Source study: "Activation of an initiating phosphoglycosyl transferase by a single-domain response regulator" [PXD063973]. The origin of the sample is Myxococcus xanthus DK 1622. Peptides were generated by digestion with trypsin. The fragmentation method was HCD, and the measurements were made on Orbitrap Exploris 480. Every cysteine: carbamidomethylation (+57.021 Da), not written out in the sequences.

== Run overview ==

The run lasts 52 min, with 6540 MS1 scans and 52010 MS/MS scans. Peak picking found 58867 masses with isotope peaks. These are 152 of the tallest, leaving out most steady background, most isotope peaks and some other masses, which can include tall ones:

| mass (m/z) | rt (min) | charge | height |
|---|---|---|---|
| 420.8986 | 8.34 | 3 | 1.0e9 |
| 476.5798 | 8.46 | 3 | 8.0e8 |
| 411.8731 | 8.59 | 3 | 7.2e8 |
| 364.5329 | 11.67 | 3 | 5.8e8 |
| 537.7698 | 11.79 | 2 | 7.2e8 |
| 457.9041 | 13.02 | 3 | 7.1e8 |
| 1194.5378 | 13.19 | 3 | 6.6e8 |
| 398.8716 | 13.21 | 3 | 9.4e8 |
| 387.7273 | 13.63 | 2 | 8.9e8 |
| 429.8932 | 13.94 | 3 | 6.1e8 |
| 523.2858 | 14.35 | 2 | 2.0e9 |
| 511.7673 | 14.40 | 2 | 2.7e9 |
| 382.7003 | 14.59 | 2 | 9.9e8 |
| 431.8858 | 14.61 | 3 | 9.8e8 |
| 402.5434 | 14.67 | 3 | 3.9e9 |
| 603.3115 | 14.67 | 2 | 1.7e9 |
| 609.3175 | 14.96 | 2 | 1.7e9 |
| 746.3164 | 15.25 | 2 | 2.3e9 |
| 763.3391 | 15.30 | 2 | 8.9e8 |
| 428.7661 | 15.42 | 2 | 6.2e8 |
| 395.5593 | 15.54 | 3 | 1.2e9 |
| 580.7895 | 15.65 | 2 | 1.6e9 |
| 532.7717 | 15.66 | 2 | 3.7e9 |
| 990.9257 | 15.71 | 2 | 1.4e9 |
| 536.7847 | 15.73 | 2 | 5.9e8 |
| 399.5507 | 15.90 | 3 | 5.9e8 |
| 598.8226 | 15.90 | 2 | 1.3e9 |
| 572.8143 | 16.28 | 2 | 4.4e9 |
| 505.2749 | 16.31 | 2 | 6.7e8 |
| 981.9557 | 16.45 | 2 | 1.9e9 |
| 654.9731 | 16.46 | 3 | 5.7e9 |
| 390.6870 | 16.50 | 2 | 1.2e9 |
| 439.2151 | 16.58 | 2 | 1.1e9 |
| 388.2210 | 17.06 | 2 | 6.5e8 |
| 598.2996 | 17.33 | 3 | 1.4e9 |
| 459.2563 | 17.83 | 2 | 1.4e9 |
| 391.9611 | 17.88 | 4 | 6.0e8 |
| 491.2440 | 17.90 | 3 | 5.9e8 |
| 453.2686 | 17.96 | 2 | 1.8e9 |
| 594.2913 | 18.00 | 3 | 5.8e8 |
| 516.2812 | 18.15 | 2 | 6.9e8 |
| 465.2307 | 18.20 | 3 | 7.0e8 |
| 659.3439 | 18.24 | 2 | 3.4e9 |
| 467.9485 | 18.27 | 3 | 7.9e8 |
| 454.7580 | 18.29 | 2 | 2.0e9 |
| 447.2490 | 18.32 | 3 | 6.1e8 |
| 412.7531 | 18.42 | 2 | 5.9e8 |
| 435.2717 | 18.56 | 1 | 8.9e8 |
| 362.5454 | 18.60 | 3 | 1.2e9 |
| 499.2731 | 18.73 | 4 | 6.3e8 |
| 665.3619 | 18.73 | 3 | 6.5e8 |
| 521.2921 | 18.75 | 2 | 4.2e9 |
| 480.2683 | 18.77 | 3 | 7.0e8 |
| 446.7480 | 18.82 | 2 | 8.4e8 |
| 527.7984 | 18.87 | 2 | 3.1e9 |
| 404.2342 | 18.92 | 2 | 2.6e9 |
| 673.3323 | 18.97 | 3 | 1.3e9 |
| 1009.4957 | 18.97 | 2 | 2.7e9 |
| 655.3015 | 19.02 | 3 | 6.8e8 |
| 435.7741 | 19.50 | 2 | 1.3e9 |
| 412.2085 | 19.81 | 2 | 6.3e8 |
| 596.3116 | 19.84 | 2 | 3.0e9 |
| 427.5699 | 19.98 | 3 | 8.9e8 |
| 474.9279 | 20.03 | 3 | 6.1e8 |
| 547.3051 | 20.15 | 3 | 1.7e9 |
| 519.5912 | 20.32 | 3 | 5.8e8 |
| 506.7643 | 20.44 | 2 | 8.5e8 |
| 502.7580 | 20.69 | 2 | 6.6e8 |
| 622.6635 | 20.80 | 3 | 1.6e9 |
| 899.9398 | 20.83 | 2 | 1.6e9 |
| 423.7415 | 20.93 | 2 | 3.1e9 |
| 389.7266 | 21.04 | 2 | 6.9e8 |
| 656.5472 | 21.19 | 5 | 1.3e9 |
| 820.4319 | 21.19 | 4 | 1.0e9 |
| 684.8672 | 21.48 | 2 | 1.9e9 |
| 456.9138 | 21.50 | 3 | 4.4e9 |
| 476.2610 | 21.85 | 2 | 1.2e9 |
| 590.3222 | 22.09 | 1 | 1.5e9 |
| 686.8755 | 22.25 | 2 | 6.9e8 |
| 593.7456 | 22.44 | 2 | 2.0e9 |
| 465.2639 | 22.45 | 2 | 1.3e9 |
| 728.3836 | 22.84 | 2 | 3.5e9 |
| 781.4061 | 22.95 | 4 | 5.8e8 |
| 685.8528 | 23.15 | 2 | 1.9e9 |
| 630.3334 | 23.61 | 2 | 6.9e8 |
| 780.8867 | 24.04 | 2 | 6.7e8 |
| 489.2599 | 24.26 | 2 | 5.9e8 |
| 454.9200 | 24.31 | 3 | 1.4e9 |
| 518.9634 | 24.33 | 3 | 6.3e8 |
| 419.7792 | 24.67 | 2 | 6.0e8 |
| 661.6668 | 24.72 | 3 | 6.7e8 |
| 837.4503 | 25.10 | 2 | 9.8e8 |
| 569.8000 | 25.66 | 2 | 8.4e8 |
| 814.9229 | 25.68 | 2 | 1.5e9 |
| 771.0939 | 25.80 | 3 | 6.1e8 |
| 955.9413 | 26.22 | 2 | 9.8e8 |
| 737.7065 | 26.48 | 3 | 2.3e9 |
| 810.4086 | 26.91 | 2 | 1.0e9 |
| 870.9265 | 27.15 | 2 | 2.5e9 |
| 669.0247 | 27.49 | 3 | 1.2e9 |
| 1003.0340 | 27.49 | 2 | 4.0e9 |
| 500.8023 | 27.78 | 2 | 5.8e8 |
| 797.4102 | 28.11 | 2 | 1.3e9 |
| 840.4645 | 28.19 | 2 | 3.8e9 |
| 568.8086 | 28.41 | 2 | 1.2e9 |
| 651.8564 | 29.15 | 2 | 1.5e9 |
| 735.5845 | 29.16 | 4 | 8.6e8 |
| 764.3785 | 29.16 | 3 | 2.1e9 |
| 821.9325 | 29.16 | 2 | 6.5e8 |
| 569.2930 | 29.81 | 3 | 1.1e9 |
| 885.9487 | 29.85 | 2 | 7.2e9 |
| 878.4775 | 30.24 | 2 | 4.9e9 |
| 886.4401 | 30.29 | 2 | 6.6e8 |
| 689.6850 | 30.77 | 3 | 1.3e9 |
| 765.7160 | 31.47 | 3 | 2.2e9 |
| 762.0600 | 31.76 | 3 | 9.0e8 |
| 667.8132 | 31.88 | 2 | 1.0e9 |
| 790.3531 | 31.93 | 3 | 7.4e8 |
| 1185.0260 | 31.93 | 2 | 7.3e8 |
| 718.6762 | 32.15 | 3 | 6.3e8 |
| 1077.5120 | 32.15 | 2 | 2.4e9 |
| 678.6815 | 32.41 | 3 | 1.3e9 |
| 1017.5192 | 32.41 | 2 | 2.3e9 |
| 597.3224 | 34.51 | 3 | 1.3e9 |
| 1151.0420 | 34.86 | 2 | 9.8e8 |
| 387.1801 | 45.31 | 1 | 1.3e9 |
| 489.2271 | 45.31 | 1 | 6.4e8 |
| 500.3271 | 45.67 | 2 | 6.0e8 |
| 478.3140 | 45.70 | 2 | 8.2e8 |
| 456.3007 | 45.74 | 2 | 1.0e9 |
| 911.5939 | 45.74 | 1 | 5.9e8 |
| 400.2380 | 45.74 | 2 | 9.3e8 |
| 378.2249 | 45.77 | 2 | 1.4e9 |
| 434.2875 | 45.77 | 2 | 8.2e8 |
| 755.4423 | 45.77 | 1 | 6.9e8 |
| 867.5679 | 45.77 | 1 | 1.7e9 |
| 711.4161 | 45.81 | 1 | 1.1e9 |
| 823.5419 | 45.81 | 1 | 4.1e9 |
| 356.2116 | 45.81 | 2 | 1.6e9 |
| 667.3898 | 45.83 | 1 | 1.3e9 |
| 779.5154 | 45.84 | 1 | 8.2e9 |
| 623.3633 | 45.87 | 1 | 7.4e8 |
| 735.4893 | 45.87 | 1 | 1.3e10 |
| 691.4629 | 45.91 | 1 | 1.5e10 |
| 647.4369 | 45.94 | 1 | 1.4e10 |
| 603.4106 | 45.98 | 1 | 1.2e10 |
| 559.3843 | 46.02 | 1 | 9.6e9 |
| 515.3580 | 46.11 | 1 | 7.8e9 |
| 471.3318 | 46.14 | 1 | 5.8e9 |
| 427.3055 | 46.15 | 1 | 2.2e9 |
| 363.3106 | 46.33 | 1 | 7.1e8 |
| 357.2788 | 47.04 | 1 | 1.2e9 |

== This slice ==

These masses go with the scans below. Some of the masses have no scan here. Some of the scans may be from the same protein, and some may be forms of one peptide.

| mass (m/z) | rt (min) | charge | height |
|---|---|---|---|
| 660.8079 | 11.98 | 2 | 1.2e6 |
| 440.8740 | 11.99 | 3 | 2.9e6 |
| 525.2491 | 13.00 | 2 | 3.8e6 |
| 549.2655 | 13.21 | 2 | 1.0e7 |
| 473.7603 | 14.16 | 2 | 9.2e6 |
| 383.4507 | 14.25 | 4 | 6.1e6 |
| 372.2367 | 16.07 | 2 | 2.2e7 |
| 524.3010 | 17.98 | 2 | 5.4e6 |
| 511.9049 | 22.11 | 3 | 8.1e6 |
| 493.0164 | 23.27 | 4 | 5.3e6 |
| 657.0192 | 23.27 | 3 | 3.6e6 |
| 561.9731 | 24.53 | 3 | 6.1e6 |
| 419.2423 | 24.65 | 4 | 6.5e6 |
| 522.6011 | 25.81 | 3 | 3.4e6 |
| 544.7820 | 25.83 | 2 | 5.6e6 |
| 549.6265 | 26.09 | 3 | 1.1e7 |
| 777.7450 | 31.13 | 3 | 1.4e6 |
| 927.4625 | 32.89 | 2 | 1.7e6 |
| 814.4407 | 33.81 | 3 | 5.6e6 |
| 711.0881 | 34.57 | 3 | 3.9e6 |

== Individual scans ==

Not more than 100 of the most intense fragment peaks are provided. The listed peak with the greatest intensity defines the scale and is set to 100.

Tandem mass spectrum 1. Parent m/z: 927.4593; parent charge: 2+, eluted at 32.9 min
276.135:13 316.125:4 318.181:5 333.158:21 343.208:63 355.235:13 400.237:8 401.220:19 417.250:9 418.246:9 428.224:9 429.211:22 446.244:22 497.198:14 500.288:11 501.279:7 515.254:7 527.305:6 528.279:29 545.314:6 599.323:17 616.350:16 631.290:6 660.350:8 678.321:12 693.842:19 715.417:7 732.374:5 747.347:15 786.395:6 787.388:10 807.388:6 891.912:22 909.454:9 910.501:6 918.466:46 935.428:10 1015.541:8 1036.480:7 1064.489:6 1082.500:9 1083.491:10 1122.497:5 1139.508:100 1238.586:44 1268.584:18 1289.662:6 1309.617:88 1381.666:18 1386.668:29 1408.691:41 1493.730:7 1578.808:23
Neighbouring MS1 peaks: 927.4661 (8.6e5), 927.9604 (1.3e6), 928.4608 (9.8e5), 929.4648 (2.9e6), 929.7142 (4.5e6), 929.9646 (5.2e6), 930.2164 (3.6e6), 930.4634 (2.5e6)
Peptide matches: {"QFGLVAVGFQEYGDPAR": "confident"}
Matched peaks:
b2: 276.135
b3-NH3: 316.125
internal FGL: 318.181
b3: 333.158
y3: 343.208
internal FGLV: 417.250
a4: 418.246
b4-H2O: 428.224
b4-NH3: 429.211
b4: 446.244
y5: 515.254
b5-H2O: 527.305
b5-NH3: 528.279
b5: 545.314
b6-NH3: 599.323
b6: 616.350
y6: 678.321
b7: 715.417
precursor-H2O++: 918.466
y8: 935.428
y9-H2O: 1064.489
y9: 1082.500
y10-NH3: 1122.497
y10: 1139.508
y11: 1238.586
y12: 1309.617
y13: 1408.691
b14-H2O: 1493.730
y15: 1578.808

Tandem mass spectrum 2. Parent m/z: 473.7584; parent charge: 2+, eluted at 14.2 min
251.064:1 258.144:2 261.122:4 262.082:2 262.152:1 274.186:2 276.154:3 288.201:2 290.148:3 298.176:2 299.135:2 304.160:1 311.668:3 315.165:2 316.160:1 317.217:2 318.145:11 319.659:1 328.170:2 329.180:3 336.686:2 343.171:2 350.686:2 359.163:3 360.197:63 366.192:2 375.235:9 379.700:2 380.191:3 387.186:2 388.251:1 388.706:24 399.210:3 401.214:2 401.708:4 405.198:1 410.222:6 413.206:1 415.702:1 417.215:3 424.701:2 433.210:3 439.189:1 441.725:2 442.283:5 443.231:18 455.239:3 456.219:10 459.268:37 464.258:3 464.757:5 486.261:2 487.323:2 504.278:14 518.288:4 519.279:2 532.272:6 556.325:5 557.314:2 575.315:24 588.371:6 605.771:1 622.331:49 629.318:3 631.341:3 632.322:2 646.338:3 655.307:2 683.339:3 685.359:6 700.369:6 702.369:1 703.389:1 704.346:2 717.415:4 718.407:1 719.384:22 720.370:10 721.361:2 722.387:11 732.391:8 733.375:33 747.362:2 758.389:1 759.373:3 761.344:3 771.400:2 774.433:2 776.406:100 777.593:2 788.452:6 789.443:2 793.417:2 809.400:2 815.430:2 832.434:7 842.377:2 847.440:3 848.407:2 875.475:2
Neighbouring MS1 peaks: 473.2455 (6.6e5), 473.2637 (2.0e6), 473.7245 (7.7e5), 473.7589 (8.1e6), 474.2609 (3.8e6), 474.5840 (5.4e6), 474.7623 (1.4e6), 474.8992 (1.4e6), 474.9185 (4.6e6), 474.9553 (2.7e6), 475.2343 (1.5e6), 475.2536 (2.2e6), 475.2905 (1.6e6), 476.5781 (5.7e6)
Peptide matches: {"AVGPYVNAR": "fairly confident"}
Matched peaks:
internal PY: 261.122
y5++: 311.668
internal GPY: 318.145
y3-NH3: 343.171
y3: 360.197
y7-NH3++: 380.191
y7++: 388.706
internal VGPY: 417.215
y4: 459.268
precursor-H2O++: 464.757
y5: 622.331
y6: 719.384
y7-NH3: 759.373
y7: 776.406
y8: 875.475

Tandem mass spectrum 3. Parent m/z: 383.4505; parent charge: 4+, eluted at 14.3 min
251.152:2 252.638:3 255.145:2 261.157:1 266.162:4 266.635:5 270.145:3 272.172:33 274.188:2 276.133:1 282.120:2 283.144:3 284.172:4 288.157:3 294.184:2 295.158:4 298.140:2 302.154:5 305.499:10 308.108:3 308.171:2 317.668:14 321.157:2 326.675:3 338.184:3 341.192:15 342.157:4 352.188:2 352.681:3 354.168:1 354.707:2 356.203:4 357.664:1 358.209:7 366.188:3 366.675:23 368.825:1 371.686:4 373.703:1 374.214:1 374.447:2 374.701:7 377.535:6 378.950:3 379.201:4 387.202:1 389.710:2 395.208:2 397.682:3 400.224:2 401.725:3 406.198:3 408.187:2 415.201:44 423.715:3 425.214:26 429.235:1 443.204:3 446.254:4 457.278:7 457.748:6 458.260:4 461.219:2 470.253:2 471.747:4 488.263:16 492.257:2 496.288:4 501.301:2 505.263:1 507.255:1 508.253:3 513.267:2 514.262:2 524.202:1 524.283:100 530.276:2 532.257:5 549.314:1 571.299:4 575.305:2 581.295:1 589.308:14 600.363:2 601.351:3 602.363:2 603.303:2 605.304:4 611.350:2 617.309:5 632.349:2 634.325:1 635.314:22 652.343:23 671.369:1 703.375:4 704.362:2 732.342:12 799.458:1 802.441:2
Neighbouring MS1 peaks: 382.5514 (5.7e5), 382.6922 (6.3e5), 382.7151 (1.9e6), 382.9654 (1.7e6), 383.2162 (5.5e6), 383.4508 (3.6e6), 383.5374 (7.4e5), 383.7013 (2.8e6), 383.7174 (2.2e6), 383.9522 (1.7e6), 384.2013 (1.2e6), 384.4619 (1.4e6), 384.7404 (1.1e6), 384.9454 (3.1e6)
Peptide matches: {"SHGIHAEPITFGHK": "confident"}
Matched peaks:
y2-H2O: 266.162
b5++: 266.635
b3: 282.120
y2: 284.172
y5++: 295.158
internal AEP: 298.140
b6++: 302.154
internal HGI: 308.171
y3: 341.192
internal FGH: 342.157
b7-H2O++: 357.664
b7++: 366.675
precursor-H2O++++: 378.950
precursor-NH3++++: 379.201
b4: 395.208
y7++: 400.224
b8-H2O++: 406.198
b8++: 415.201
internal TFGH: 443.204
y4-H2O: 470.253
b9++: 471.747
y4: 488.263
b10-H2O++: 513.267
b5-H2O: 514.262
b5: 532.257
y5-H2O: 571.299
a6: 575.305
y5: 589.308
b6: 603.303
b7: 732.342
y7: 799.458

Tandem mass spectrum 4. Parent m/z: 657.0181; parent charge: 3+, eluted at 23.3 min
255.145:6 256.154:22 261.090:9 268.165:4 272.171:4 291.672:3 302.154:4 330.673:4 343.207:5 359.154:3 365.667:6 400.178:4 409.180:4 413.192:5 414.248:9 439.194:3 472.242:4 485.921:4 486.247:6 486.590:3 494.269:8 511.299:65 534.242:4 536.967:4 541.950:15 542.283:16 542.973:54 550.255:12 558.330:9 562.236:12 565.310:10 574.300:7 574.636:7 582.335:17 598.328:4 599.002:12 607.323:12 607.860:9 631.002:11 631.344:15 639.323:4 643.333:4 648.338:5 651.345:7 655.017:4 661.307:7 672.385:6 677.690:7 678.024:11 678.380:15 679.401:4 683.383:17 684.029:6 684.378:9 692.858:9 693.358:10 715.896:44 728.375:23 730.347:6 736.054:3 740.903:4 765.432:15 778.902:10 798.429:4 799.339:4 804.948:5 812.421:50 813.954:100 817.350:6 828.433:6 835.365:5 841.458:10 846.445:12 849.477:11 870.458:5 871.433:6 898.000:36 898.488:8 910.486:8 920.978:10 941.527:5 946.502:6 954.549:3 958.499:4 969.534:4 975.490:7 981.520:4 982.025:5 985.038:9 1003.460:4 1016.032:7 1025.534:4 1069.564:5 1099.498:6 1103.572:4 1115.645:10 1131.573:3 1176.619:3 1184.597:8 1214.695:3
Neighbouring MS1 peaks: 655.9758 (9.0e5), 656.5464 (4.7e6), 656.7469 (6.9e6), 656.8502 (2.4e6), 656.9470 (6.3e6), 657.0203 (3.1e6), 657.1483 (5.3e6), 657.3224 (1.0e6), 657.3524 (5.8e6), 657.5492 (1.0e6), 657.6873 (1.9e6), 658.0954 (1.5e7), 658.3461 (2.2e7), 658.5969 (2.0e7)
Peptide matches: {"KGQVVQLNDVLDEARER": "fairly confident"}
Matched peaks:
y5++: 330.673
y8++: 494.269
precursor-NH3+++: 651.345
y13++: 778.902
y14++: 828.433
y7-NH3: 871.433
y16++: 920.978
Probable co-eluting peptide: RGQGPETTIVHHAAPAPVAASVGVEYTAPAAPR [z=5] - y2 272.171, y3 343.207, y4 414.248, y5 511.299, y6 582.335, y7 683.383, y8 846.445, y9 975.490, y11 1131.573

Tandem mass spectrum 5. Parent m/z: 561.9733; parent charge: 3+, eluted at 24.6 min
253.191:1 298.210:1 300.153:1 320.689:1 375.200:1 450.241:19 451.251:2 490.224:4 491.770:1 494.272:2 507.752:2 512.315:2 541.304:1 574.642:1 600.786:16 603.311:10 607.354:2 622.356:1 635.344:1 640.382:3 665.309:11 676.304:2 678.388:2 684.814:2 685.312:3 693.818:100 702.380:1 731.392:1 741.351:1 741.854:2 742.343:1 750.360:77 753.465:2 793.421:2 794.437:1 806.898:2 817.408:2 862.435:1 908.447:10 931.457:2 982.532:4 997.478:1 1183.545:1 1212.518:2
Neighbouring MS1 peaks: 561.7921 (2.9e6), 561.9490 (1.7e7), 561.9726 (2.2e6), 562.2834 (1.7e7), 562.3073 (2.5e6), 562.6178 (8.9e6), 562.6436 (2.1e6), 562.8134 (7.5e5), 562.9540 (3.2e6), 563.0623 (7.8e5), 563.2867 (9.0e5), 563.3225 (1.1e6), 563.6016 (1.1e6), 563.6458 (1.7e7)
Peptide matches: {"KGQVVQLNDVLDEAR": "fairly confident"}
Matched peaks:
b6++: 320.689
y3: 375.200
y4: 490.224
b9++: 491.770
b5: 512.315
b10++: 541.304
y5: 603.311
b6: 640.382
y6: 702.380
b7: 753.465
y7: 817.408
y8: 931.457
b9: 982.532

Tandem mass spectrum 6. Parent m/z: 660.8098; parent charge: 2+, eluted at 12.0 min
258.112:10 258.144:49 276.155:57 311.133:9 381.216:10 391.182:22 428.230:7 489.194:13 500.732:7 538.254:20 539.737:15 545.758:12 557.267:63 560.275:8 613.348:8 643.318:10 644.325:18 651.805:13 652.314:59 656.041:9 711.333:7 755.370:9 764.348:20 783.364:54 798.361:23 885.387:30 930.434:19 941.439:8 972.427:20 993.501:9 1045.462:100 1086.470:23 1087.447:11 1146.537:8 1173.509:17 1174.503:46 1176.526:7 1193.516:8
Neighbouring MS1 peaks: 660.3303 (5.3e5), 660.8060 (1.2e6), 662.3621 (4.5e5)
Peptide matches: {"RAEAEPEFDEK": "confident"}
Matched peaks:
y2-H2O: 258.144
y2: 276.155
y3: 391.182
b4: 428.230
y4: 538.254
b5: 557.267
precursor-H2O++: 651.805
a7: 755.370
y6: 764.348
b7: 783.364
b8: 930.434
b9: 1045.462
b10: 1174.503

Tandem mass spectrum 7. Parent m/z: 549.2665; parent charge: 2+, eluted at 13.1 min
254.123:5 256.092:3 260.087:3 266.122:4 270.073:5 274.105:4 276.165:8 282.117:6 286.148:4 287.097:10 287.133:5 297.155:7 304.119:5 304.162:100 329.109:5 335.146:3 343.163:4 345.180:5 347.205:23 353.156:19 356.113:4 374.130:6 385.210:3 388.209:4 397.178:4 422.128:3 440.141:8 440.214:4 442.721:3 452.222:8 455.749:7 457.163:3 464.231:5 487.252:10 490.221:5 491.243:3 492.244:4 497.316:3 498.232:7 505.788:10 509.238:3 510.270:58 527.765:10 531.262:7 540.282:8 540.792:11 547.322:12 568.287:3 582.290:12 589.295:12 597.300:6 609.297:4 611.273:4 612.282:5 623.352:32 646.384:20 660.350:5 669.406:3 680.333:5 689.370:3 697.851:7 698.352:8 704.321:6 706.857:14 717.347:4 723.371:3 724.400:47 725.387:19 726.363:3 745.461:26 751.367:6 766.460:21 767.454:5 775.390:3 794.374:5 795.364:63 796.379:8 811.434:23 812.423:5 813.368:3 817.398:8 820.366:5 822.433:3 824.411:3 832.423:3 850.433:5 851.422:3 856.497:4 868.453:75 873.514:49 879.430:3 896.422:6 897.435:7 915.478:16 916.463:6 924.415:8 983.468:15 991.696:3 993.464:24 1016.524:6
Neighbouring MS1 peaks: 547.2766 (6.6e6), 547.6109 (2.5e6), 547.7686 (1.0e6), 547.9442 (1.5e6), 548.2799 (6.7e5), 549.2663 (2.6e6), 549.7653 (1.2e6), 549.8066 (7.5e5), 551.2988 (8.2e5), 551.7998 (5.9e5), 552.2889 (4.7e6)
Peptide matches: {"NDGSTLYATR": "confident"}
Matched peaks:
internal DGS: 260.087
b3-NH3: 270.073
y2: 276.165
b3: 287.097
y3: 347.205
b4: 374.130
b5-H2O: 457.163
y9++: 492.244
y4: 510.270
y5: 623.352
y6: 724.400
y7: 811.434
y8-H2O: 850.433
y8-NH3: 851.422
y8: 868.453
y9: 983.468

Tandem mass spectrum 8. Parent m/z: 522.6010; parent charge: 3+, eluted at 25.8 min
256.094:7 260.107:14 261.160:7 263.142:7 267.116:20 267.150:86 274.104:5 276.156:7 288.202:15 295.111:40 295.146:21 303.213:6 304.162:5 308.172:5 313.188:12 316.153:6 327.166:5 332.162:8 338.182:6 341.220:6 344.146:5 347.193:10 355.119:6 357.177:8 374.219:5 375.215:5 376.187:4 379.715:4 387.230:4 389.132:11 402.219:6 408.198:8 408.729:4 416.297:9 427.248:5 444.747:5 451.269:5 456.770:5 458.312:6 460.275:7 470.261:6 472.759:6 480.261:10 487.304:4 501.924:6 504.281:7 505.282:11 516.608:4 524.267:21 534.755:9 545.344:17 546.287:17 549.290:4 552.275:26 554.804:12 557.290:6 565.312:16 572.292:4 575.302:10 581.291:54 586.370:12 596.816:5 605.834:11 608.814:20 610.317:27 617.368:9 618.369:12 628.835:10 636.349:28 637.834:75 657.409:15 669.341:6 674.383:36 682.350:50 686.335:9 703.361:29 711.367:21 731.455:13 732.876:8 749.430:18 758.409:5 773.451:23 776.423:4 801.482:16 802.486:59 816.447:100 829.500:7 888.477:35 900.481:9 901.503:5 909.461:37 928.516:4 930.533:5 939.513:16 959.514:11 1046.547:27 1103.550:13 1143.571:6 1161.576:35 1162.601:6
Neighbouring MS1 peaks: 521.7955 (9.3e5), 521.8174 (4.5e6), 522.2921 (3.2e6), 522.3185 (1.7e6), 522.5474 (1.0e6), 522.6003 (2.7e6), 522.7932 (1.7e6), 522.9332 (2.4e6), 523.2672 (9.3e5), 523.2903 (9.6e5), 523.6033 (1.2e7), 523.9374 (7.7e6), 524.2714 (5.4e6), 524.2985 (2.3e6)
Peptide matches: {"TTFLGHCIANIYR": "confident"}
Matched peaks:
b3-H2O: 332.162
y2: 338.182
y6++: 375.215
y3: 451.269
y9++: 552.275
y4: 565.312
y10++: 608.814
y5: 636.349
y11++: 682.350
y12++: 732.876
y6: 749.430
y7: 909.461
y9: 1103.550
Probable co-eluting peptide: NILQDIAEK [z=2] - y2 276.156, b3 341.220, y3 347.193, y4 460.275, y5 575.302, y6 703.361, y7 816.447

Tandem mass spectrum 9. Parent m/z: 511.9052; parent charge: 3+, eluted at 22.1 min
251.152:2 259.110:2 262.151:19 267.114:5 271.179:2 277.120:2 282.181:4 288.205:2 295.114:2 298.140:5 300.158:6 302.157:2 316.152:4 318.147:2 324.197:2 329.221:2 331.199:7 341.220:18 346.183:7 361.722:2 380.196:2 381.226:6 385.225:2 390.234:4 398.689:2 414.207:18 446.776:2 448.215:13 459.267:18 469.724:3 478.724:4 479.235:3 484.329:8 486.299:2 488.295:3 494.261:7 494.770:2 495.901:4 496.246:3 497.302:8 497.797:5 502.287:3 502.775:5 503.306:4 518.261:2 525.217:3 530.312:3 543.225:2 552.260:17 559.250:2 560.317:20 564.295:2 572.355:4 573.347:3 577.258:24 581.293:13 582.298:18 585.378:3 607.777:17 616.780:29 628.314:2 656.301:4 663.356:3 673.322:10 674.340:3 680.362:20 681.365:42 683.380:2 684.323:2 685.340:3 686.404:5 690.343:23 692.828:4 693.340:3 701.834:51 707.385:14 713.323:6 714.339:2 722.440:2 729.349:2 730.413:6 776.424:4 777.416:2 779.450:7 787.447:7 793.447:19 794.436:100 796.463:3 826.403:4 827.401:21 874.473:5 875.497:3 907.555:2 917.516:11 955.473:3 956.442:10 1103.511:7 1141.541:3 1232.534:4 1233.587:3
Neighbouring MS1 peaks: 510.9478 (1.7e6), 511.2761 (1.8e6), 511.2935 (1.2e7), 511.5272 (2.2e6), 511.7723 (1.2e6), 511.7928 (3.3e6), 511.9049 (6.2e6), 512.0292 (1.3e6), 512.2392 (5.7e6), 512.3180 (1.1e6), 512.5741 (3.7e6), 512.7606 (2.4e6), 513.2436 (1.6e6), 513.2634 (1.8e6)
Peptide matches: {"MGIEFEHIEGESR": "confident"}
Matched peaks:
y2: 262.151
internal GIE: 300.158
b3: 302.157
internal EHI: 380.196
y7++: 414.207
y4: 448.215
y8-H2O++: 469.724
y8++: 478.724
y9++: 552.260
y5-H2O: 559.250
y5: 577.258
y10-H2O++: 607.777
y10++: 616.780
y11++: 673.322
y6: 690.343
y12-H2O++: 692.828
y12++: 701.834
y7: 827.401
y8: 956.442
y9: 1103.511

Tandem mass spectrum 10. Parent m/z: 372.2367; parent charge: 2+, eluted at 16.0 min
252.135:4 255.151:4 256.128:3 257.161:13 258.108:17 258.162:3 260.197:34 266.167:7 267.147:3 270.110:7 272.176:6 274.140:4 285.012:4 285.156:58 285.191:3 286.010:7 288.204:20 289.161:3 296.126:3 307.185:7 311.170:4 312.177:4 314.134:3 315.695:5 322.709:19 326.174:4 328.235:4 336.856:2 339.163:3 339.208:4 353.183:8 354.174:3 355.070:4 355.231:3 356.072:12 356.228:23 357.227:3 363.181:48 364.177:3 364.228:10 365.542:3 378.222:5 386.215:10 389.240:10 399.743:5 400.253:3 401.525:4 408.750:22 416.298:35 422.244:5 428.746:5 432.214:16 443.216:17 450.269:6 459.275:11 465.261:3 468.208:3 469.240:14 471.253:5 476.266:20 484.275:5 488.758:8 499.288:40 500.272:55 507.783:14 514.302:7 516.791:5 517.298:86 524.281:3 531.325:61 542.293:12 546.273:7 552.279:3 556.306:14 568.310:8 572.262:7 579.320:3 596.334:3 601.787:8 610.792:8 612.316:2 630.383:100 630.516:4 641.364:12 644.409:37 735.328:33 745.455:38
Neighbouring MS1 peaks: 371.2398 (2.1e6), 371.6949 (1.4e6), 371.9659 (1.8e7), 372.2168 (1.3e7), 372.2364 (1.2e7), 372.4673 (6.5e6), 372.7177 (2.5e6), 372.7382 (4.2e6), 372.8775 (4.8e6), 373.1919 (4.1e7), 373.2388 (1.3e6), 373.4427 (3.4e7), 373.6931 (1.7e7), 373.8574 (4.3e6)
Peptide matches: {"ILAGELK": "tentative"}
Matched peaks:
internal AGE: 258.108
y2: 260.197
y6-NH3++: 307.185
y6++: 315.695
b4: 355.231
y3: 389.240
b5: 484.275
y5-H2O: 499.288
y5-NH3: 500.272
y5: 517.298
y6: 630.383
Probable co-eluting peptide: VKGAPDTATLDKLR [z=4] - b3 285.191, y2 288.204, b4 356.228, y3 416.298, y4 531.325, b6 568.310, y5 644.409, y6 745.455

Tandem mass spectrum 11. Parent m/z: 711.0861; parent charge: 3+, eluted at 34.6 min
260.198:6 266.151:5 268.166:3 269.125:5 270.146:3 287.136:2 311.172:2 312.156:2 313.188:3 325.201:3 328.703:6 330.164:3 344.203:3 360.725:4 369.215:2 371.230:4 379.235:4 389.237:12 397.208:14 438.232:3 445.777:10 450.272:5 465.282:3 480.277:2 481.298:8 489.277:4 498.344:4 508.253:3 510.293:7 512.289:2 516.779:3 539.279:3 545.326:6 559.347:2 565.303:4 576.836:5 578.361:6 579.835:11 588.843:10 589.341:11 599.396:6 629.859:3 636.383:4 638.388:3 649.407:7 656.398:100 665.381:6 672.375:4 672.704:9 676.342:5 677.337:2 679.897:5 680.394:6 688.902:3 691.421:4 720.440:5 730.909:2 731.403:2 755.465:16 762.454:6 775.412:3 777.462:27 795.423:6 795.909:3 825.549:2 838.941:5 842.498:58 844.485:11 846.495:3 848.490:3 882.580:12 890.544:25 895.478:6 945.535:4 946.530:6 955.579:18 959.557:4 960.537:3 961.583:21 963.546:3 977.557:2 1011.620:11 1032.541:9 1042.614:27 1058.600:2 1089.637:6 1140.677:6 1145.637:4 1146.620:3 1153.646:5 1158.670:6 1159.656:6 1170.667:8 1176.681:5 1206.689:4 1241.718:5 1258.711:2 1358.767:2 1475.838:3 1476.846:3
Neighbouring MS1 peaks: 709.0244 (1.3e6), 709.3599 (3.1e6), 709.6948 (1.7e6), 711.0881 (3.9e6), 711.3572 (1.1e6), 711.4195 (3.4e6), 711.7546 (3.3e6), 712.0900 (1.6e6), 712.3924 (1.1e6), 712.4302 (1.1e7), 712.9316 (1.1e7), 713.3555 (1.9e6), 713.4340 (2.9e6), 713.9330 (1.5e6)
Peptide matches: {"KAPPAIAAGLAQSLSVPGLEIK": "confident"}
Matched peaks:
y2: 260.198
internal APP: 266.151
internal PGL: 268.166
internal AQS-H2O: 269.125
internal AQS: 287.136
internal LAQ: 313.188
b7++: 325.201
y6++: 328.703
b8++: 360.725
y3-H2O: 371.230
internal PPAI: 379.235
y3: 389.237
internal PGLE: 397.208
b10++: 445.777
internal PPAIA: 450.272
b5: 465.282
b11++: 481.298
internal PGLEI: 510.293
b12++: 545.326
y5: 559.347
y11-H2O++: 576.836
b6: 578.361
b13-H2O++: 579.835
b13++: 588.843
b13++ 13C: 589.341
b14-H2O++: 636.383
y6-H2O: 638.388
b7: 649.407
y6: 656.398
b15-H2O++: 679.897
b15-NH3++: 680.394
b15++: 688.902
b8: 720.440
y7: 755.465
b9: 777.462
y8: 842.498
b10: 890.544
y9: 955.579
b11: 961.583
y10: 1042.614
b12: 1089.637
y11-NH3: 1153.646
b13-H2O: 1158.670
b13-NH3: 1159.656
y11: 1170.667
b13: 1176.681
y12: 1241.718
b15-H2O: 1358.767
b16: 1475.838
b16 13C: 1476.846

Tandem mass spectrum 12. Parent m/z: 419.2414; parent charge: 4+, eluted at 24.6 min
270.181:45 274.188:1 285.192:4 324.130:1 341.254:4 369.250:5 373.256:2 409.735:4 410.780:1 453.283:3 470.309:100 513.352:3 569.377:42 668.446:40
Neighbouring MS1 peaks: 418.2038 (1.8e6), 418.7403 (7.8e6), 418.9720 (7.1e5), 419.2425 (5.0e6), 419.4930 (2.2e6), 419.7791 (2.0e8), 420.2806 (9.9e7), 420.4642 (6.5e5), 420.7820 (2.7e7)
Peptide matches: none found
Some peaks fit a peptide that may have been co-isolated: GLVVPVVR [z=2] - b3 270.181, y2 274.188, b4 369.250, y3 373.256, y4 470.309, y5 569.377, y6 668.446

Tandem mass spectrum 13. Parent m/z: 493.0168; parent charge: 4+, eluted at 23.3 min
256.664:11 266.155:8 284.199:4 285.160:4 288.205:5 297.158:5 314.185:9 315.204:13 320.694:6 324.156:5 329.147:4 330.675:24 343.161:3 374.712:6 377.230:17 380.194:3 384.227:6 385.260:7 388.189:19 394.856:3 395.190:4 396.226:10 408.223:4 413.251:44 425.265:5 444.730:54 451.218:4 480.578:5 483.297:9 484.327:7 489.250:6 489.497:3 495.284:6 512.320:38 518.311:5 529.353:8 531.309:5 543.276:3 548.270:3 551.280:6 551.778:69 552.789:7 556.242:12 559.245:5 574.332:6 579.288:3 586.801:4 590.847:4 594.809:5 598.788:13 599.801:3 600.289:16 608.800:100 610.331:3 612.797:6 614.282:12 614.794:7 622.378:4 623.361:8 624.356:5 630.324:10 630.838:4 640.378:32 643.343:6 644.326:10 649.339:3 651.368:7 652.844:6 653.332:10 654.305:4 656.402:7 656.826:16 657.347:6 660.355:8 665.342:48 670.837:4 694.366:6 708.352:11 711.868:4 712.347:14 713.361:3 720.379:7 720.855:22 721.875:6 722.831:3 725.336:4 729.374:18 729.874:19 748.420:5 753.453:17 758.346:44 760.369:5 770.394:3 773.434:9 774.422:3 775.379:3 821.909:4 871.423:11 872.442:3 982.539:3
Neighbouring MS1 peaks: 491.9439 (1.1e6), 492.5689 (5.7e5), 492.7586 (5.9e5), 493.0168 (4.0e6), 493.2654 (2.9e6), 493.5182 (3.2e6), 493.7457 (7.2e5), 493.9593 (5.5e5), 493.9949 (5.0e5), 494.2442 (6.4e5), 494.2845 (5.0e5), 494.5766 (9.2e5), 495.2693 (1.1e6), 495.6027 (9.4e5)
Relative to scan 5, this peptide measures about 285.14 Da heavier. The peaks in common include scan 5's b5, b6, b6++, b7 and b9. Moved by the same mass: that scan's y3 to 660.355 (y5 here), y4 to 775.379 (y6 here).
Peptide matches: {"KGQVVQLNDVLDEARER": "confident"}
Matched peaks:
b5++: 256.664
y4++: 266.155
b3-NH3: 297.158
b3: 314.185
b6++: 320.694
internal NDV: 329.147
y5++: 330.675
internal LND: 343.161
b7++: 377.230
internal GQVV: 384.227
y6++: 388.189
b4-NH3: 396.226
b4: 413.251
y7++: 444.730
a5: 484.327
b5: 512.320
y4: 531.309
y9++: 551.778
y10-H2O++: 599.801
y10-NH3++: 600.289
y10++: 608.800
b6-H2O: 622.378
b6-NH3: 623.361
b6: 640.378
y11-NH3++: 656.826
y5: 660.355
y11++: 665.342
y12-H2O++: 720.379
y12-NH3++: 720.855
y12++: 729.374
y12++ 13C: 729.874
b7: 753.453
y6-NH3: 758.346
y13-NH3++: 770.394
y6: 775.379
y7-NH3: 871.423
b9: 982.539

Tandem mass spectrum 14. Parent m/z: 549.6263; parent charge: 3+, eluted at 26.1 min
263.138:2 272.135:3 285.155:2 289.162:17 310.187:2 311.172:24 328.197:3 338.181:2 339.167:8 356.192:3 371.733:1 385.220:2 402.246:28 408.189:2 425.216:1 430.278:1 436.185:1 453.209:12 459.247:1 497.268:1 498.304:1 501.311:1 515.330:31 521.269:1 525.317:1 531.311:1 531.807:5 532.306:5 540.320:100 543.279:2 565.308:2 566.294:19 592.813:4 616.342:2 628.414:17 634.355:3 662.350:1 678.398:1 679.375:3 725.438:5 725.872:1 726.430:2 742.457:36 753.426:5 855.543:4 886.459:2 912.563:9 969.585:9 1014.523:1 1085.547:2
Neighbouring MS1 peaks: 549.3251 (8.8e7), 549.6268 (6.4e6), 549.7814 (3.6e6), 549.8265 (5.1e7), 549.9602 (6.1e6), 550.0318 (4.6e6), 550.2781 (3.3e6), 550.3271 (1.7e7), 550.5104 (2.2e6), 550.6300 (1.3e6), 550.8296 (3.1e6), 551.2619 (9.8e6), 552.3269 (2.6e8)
Peptide matches: {"SLYVVAQDQALHFR": "fairly confident"}
Matched peaks:
y3: 459.247
y9++: 543.279
y10++: 592.813
y7: 886.459
y8: 1014.523
y9: 1085.547

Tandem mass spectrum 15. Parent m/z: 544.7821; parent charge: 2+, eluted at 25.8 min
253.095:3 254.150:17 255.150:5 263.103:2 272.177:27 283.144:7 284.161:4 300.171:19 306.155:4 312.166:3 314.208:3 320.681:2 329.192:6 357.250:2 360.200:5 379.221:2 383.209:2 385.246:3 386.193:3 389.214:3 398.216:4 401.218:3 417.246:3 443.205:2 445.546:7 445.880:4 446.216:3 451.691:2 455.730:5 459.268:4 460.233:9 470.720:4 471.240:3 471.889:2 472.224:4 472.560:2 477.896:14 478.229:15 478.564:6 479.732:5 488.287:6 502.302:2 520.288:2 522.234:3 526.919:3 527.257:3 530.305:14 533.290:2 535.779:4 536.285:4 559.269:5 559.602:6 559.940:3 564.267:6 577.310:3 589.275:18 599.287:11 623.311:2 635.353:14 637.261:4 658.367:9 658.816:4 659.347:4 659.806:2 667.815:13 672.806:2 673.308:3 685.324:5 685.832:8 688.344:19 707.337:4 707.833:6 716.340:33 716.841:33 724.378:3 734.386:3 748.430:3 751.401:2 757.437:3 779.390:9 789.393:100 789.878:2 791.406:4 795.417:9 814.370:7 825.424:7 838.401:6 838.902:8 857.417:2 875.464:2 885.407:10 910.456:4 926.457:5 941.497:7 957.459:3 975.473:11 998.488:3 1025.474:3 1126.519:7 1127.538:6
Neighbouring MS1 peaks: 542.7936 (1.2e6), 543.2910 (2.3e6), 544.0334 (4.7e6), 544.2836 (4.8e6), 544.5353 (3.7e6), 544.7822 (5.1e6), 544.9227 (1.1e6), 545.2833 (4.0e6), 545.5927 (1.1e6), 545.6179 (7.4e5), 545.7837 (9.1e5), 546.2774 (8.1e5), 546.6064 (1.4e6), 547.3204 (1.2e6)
Peptide matches: {"LWTVEMGPR": "confident"}
Matched peaks:
b2: 300.171
y3-NH3: 312.166
y3: 329.192
b3-H2O: 383.209
y7-H2O++: 386.193
b3: 401.218
y4-NH3: 443.205
y4: 460.233
precursor-H2O++: 535.779
precursor-H2O++ 13C: 536.285
y5: 589.275
y6: 688.344
y7: 789.393
y8-H2O: 957.459
y8: 975.473
Probable co-eluting peptide: YRPILNAATMLGQGK [z=3] - y4 389.214, y5 502.302, b4 530.305, y7 734.386, b6 757.437

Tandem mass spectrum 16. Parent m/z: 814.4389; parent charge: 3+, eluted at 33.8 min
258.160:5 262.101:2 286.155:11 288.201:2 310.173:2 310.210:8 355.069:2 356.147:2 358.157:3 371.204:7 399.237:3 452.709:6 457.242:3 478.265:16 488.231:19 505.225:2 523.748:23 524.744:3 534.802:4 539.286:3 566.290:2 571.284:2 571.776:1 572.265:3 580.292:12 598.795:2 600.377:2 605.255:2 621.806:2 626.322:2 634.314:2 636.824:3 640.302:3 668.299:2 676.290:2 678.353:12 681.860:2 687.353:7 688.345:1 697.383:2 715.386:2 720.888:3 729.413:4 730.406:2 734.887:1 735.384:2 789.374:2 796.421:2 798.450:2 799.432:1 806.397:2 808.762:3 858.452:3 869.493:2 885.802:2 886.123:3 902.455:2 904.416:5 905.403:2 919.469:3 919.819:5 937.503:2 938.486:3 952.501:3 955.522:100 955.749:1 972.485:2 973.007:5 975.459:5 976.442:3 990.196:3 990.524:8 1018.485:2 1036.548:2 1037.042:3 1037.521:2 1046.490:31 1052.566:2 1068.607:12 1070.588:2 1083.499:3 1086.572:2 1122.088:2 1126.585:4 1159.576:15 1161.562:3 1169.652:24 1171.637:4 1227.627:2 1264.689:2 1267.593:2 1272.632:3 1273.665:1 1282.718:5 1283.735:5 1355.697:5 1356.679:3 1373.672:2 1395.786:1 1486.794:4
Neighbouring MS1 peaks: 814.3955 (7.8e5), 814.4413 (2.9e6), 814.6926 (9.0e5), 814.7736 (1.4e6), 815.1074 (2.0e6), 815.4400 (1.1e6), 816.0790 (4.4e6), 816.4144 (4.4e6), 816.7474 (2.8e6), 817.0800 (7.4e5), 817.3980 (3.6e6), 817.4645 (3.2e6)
Peptide matches: {"KGGGAPASYDAALLTLPEEQALLR": "confident"}
Matched peaks:
y2: 288.201
internal PEE: 356.147
b5: 371.204
b10++: 452.709
y8++: 478.265
b11++: 488.231
b12++: 523.748
y9++: 534.802
b7: 539.286
b13-H2O++: 571.284
b13-NH3++: 571.776
b13++: 580.292
y5: 600.377
internal PASYDA: 605.255
b8: 626.322
b14++: 636.824
b15-H2O++: 678.353
b15++: 687.353
y6: 729.413
b16-H2O++: 734.887
b16-NH3++: 735.384
b9: 789.374
precursor-NH3+++: 808.762
y7: 858.452
b10: 904.416
y8-H2O: 937.503
y8-NH3: 938.486
y8: 955.522
b11: 975.459
b12: 1046.490
y9: 1068.607
b13: 1159.576
y10: 1169.652
y11: 1282.718
b15-H2O: 1355.697
b15-NH3: 1356.679
b16: 1486.794

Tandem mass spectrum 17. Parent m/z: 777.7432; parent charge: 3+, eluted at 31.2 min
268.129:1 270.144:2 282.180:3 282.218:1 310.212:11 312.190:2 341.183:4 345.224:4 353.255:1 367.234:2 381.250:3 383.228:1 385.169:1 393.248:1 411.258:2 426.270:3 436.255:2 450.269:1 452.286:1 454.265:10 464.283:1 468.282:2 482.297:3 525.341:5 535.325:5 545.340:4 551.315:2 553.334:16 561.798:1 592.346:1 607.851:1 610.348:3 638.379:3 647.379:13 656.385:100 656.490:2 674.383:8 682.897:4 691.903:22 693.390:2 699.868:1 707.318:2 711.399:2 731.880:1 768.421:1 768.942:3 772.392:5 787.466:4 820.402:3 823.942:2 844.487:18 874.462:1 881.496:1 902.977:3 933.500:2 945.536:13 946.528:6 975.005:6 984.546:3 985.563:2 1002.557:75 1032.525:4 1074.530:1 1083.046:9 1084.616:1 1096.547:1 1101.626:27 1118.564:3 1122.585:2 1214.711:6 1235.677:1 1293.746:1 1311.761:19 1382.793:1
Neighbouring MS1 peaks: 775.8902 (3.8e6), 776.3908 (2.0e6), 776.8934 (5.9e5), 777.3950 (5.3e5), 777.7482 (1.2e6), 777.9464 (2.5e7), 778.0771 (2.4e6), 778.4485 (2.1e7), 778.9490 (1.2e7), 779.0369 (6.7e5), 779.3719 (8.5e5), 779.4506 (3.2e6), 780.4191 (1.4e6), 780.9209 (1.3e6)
Peptide matches: none found

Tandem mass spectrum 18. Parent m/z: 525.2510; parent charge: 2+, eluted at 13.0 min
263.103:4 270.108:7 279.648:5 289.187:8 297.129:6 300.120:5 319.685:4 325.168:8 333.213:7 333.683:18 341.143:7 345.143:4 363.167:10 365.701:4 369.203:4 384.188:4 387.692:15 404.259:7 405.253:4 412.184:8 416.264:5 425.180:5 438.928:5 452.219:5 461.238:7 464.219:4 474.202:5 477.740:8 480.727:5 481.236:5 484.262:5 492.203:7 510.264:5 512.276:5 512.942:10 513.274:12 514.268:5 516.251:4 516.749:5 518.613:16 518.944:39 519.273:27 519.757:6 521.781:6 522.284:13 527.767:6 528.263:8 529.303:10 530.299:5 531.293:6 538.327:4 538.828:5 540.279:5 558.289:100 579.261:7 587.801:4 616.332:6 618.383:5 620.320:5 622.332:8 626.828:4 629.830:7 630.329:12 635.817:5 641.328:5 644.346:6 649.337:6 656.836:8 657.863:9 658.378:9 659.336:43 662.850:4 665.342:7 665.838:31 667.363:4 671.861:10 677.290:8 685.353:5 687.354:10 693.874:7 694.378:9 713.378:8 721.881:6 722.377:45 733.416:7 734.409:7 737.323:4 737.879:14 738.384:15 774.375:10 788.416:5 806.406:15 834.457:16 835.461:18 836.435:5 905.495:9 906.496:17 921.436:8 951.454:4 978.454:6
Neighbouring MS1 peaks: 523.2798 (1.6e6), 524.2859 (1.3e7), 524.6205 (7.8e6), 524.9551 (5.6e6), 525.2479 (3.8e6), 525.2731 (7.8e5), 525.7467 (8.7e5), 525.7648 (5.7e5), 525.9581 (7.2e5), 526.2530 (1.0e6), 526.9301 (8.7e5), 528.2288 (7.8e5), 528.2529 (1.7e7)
Peptide matches: {"AGDFTPGDAAK": "confident"}
Matched peaks:
internal PGD: 270.108
y6++: 279.648
y3: 289.187
internal PGDAA: 412.184
y9-H2O++: 452.219
y5: 461.238
b5-H2O: 474.202
y10-H2O++: 480.727
y6-H2O: 540.279
y6: 558.289
y7-H2O: 641.328
y7: 659.336
y8: 806.406
y9: 921.436
y10: 978.454
Probable co-eluting peptide: KLASEHATDTIASVK [z=3] - y3 333.213, b5 529.303, y6 618.383, y8 834.457, y9 905.495

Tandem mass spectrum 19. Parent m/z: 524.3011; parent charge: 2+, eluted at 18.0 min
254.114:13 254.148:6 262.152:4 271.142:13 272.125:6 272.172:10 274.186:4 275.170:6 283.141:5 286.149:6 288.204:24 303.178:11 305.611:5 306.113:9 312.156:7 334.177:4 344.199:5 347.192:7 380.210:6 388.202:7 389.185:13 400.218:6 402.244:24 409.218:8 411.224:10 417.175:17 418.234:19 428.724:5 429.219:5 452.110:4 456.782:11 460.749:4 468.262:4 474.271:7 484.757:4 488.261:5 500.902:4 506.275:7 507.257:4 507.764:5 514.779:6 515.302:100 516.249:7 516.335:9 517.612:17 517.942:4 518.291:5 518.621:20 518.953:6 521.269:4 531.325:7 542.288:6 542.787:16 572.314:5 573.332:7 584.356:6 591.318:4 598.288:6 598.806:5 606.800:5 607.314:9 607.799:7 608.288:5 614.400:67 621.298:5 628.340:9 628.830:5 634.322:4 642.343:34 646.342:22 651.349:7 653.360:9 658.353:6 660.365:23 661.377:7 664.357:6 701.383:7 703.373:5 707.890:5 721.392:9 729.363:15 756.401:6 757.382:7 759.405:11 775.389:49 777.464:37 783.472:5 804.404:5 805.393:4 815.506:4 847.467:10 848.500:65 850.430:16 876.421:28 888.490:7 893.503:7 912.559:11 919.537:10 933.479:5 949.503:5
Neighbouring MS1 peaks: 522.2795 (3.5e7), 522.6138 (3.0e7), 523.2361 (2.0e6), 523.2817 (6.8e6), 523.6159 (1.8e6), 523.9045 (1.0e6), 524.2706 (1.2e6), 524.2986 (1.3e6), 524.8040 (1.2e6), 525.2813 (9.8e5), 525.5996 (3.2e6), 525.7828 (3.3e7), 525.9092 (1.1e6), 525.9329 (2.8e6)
Peptide matches: {"QAAYVIVQR": "confident"}
Matched peaks:
b3-NH3: 254.114
b3: 271.142
y2-NH3: 286.149
y2: 303.178
internal AYV: 334.177
y3: 402.244
b4-NH3: 417.175
precursor-H2O++: 515.302
b5-NH3: 516.249
y5: 614.400
b6-H2O: 628.340
y6: 777.464
y7: 848.500
y8: 919.537

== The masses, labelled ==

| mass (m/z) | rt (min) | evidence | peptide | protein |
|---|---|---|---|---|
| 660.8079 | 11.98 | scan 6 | RAEAEPEFDEK | argS |
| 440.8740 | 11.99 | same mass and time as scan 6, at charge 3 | RAEAEPEFDEK | argS |
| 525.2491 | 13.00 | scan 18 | AGDFTPGDAAK | purB |
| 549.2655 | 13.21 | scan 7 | NDGSTLYATR | argS |
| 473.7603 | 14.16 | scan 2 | AVGPYVNAR | argS |
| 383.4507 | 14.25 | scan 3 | SHGIHAEPITFGHK | purB |
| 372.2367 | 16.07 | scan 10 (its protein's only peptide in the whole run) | ILAGELK (uncertain) | Thiamine biosynthesis protein ThiF (A0A7Y4MU74), if the peptide is right (rests on one peptide) |
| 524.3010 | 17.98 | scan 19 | QAAYVIVQR | purB |
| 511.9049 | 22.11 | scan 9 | MGIEFEHIEGESR | argS |
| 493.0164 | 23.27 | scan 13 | KGQVVQLNDVLDEARER | argS |
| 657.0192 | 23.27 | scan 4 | KGQVVQLNDVLDEARER | argS |
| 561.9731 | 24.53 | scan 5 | KGQVVQLNDVLDEAR | argS |
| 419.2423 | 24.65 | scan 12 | unlabelled | - |
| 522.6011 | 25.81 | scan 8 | TTFLGHCIANIYR | argS |
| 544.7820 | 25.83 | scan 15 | LWTVEMGPR | Lipoprotein (Q1DAB2) |
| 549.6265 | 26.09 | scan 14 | SLYVVAQDQALHFR | argS |
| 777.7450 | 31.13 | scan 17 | unlabelled | - |
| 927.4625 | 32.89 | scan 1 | QFGLVAVGFQEYGDPAR | argS |
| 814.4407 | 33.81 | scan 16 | KGGGAPASYDAALLTLPEEQALLR | argS |
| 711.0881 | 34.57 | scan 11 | KAPPAIAAGLAQSLSVPGLEIK | argS |

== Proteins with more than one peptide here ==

- Scans 1, 2, 4, 5, 6, 7, 8, 9, 11, 13, 14 and 16: 11 peptides of Arginine--tRNA ligase (argS, Q1D785). These scans cover residues 55-85, 138-150, 168-184, 201-211, 248-260, 303-312, 329-342, 374-390 and 465-488 of its 573 residues.
- Scans 3, 18 and 19: 3 peptides of Adenylosuccinate lyase (purB, Q1DAL5). These scans cover residues 52-62, 144-157 and 373-381 of its 437 residues.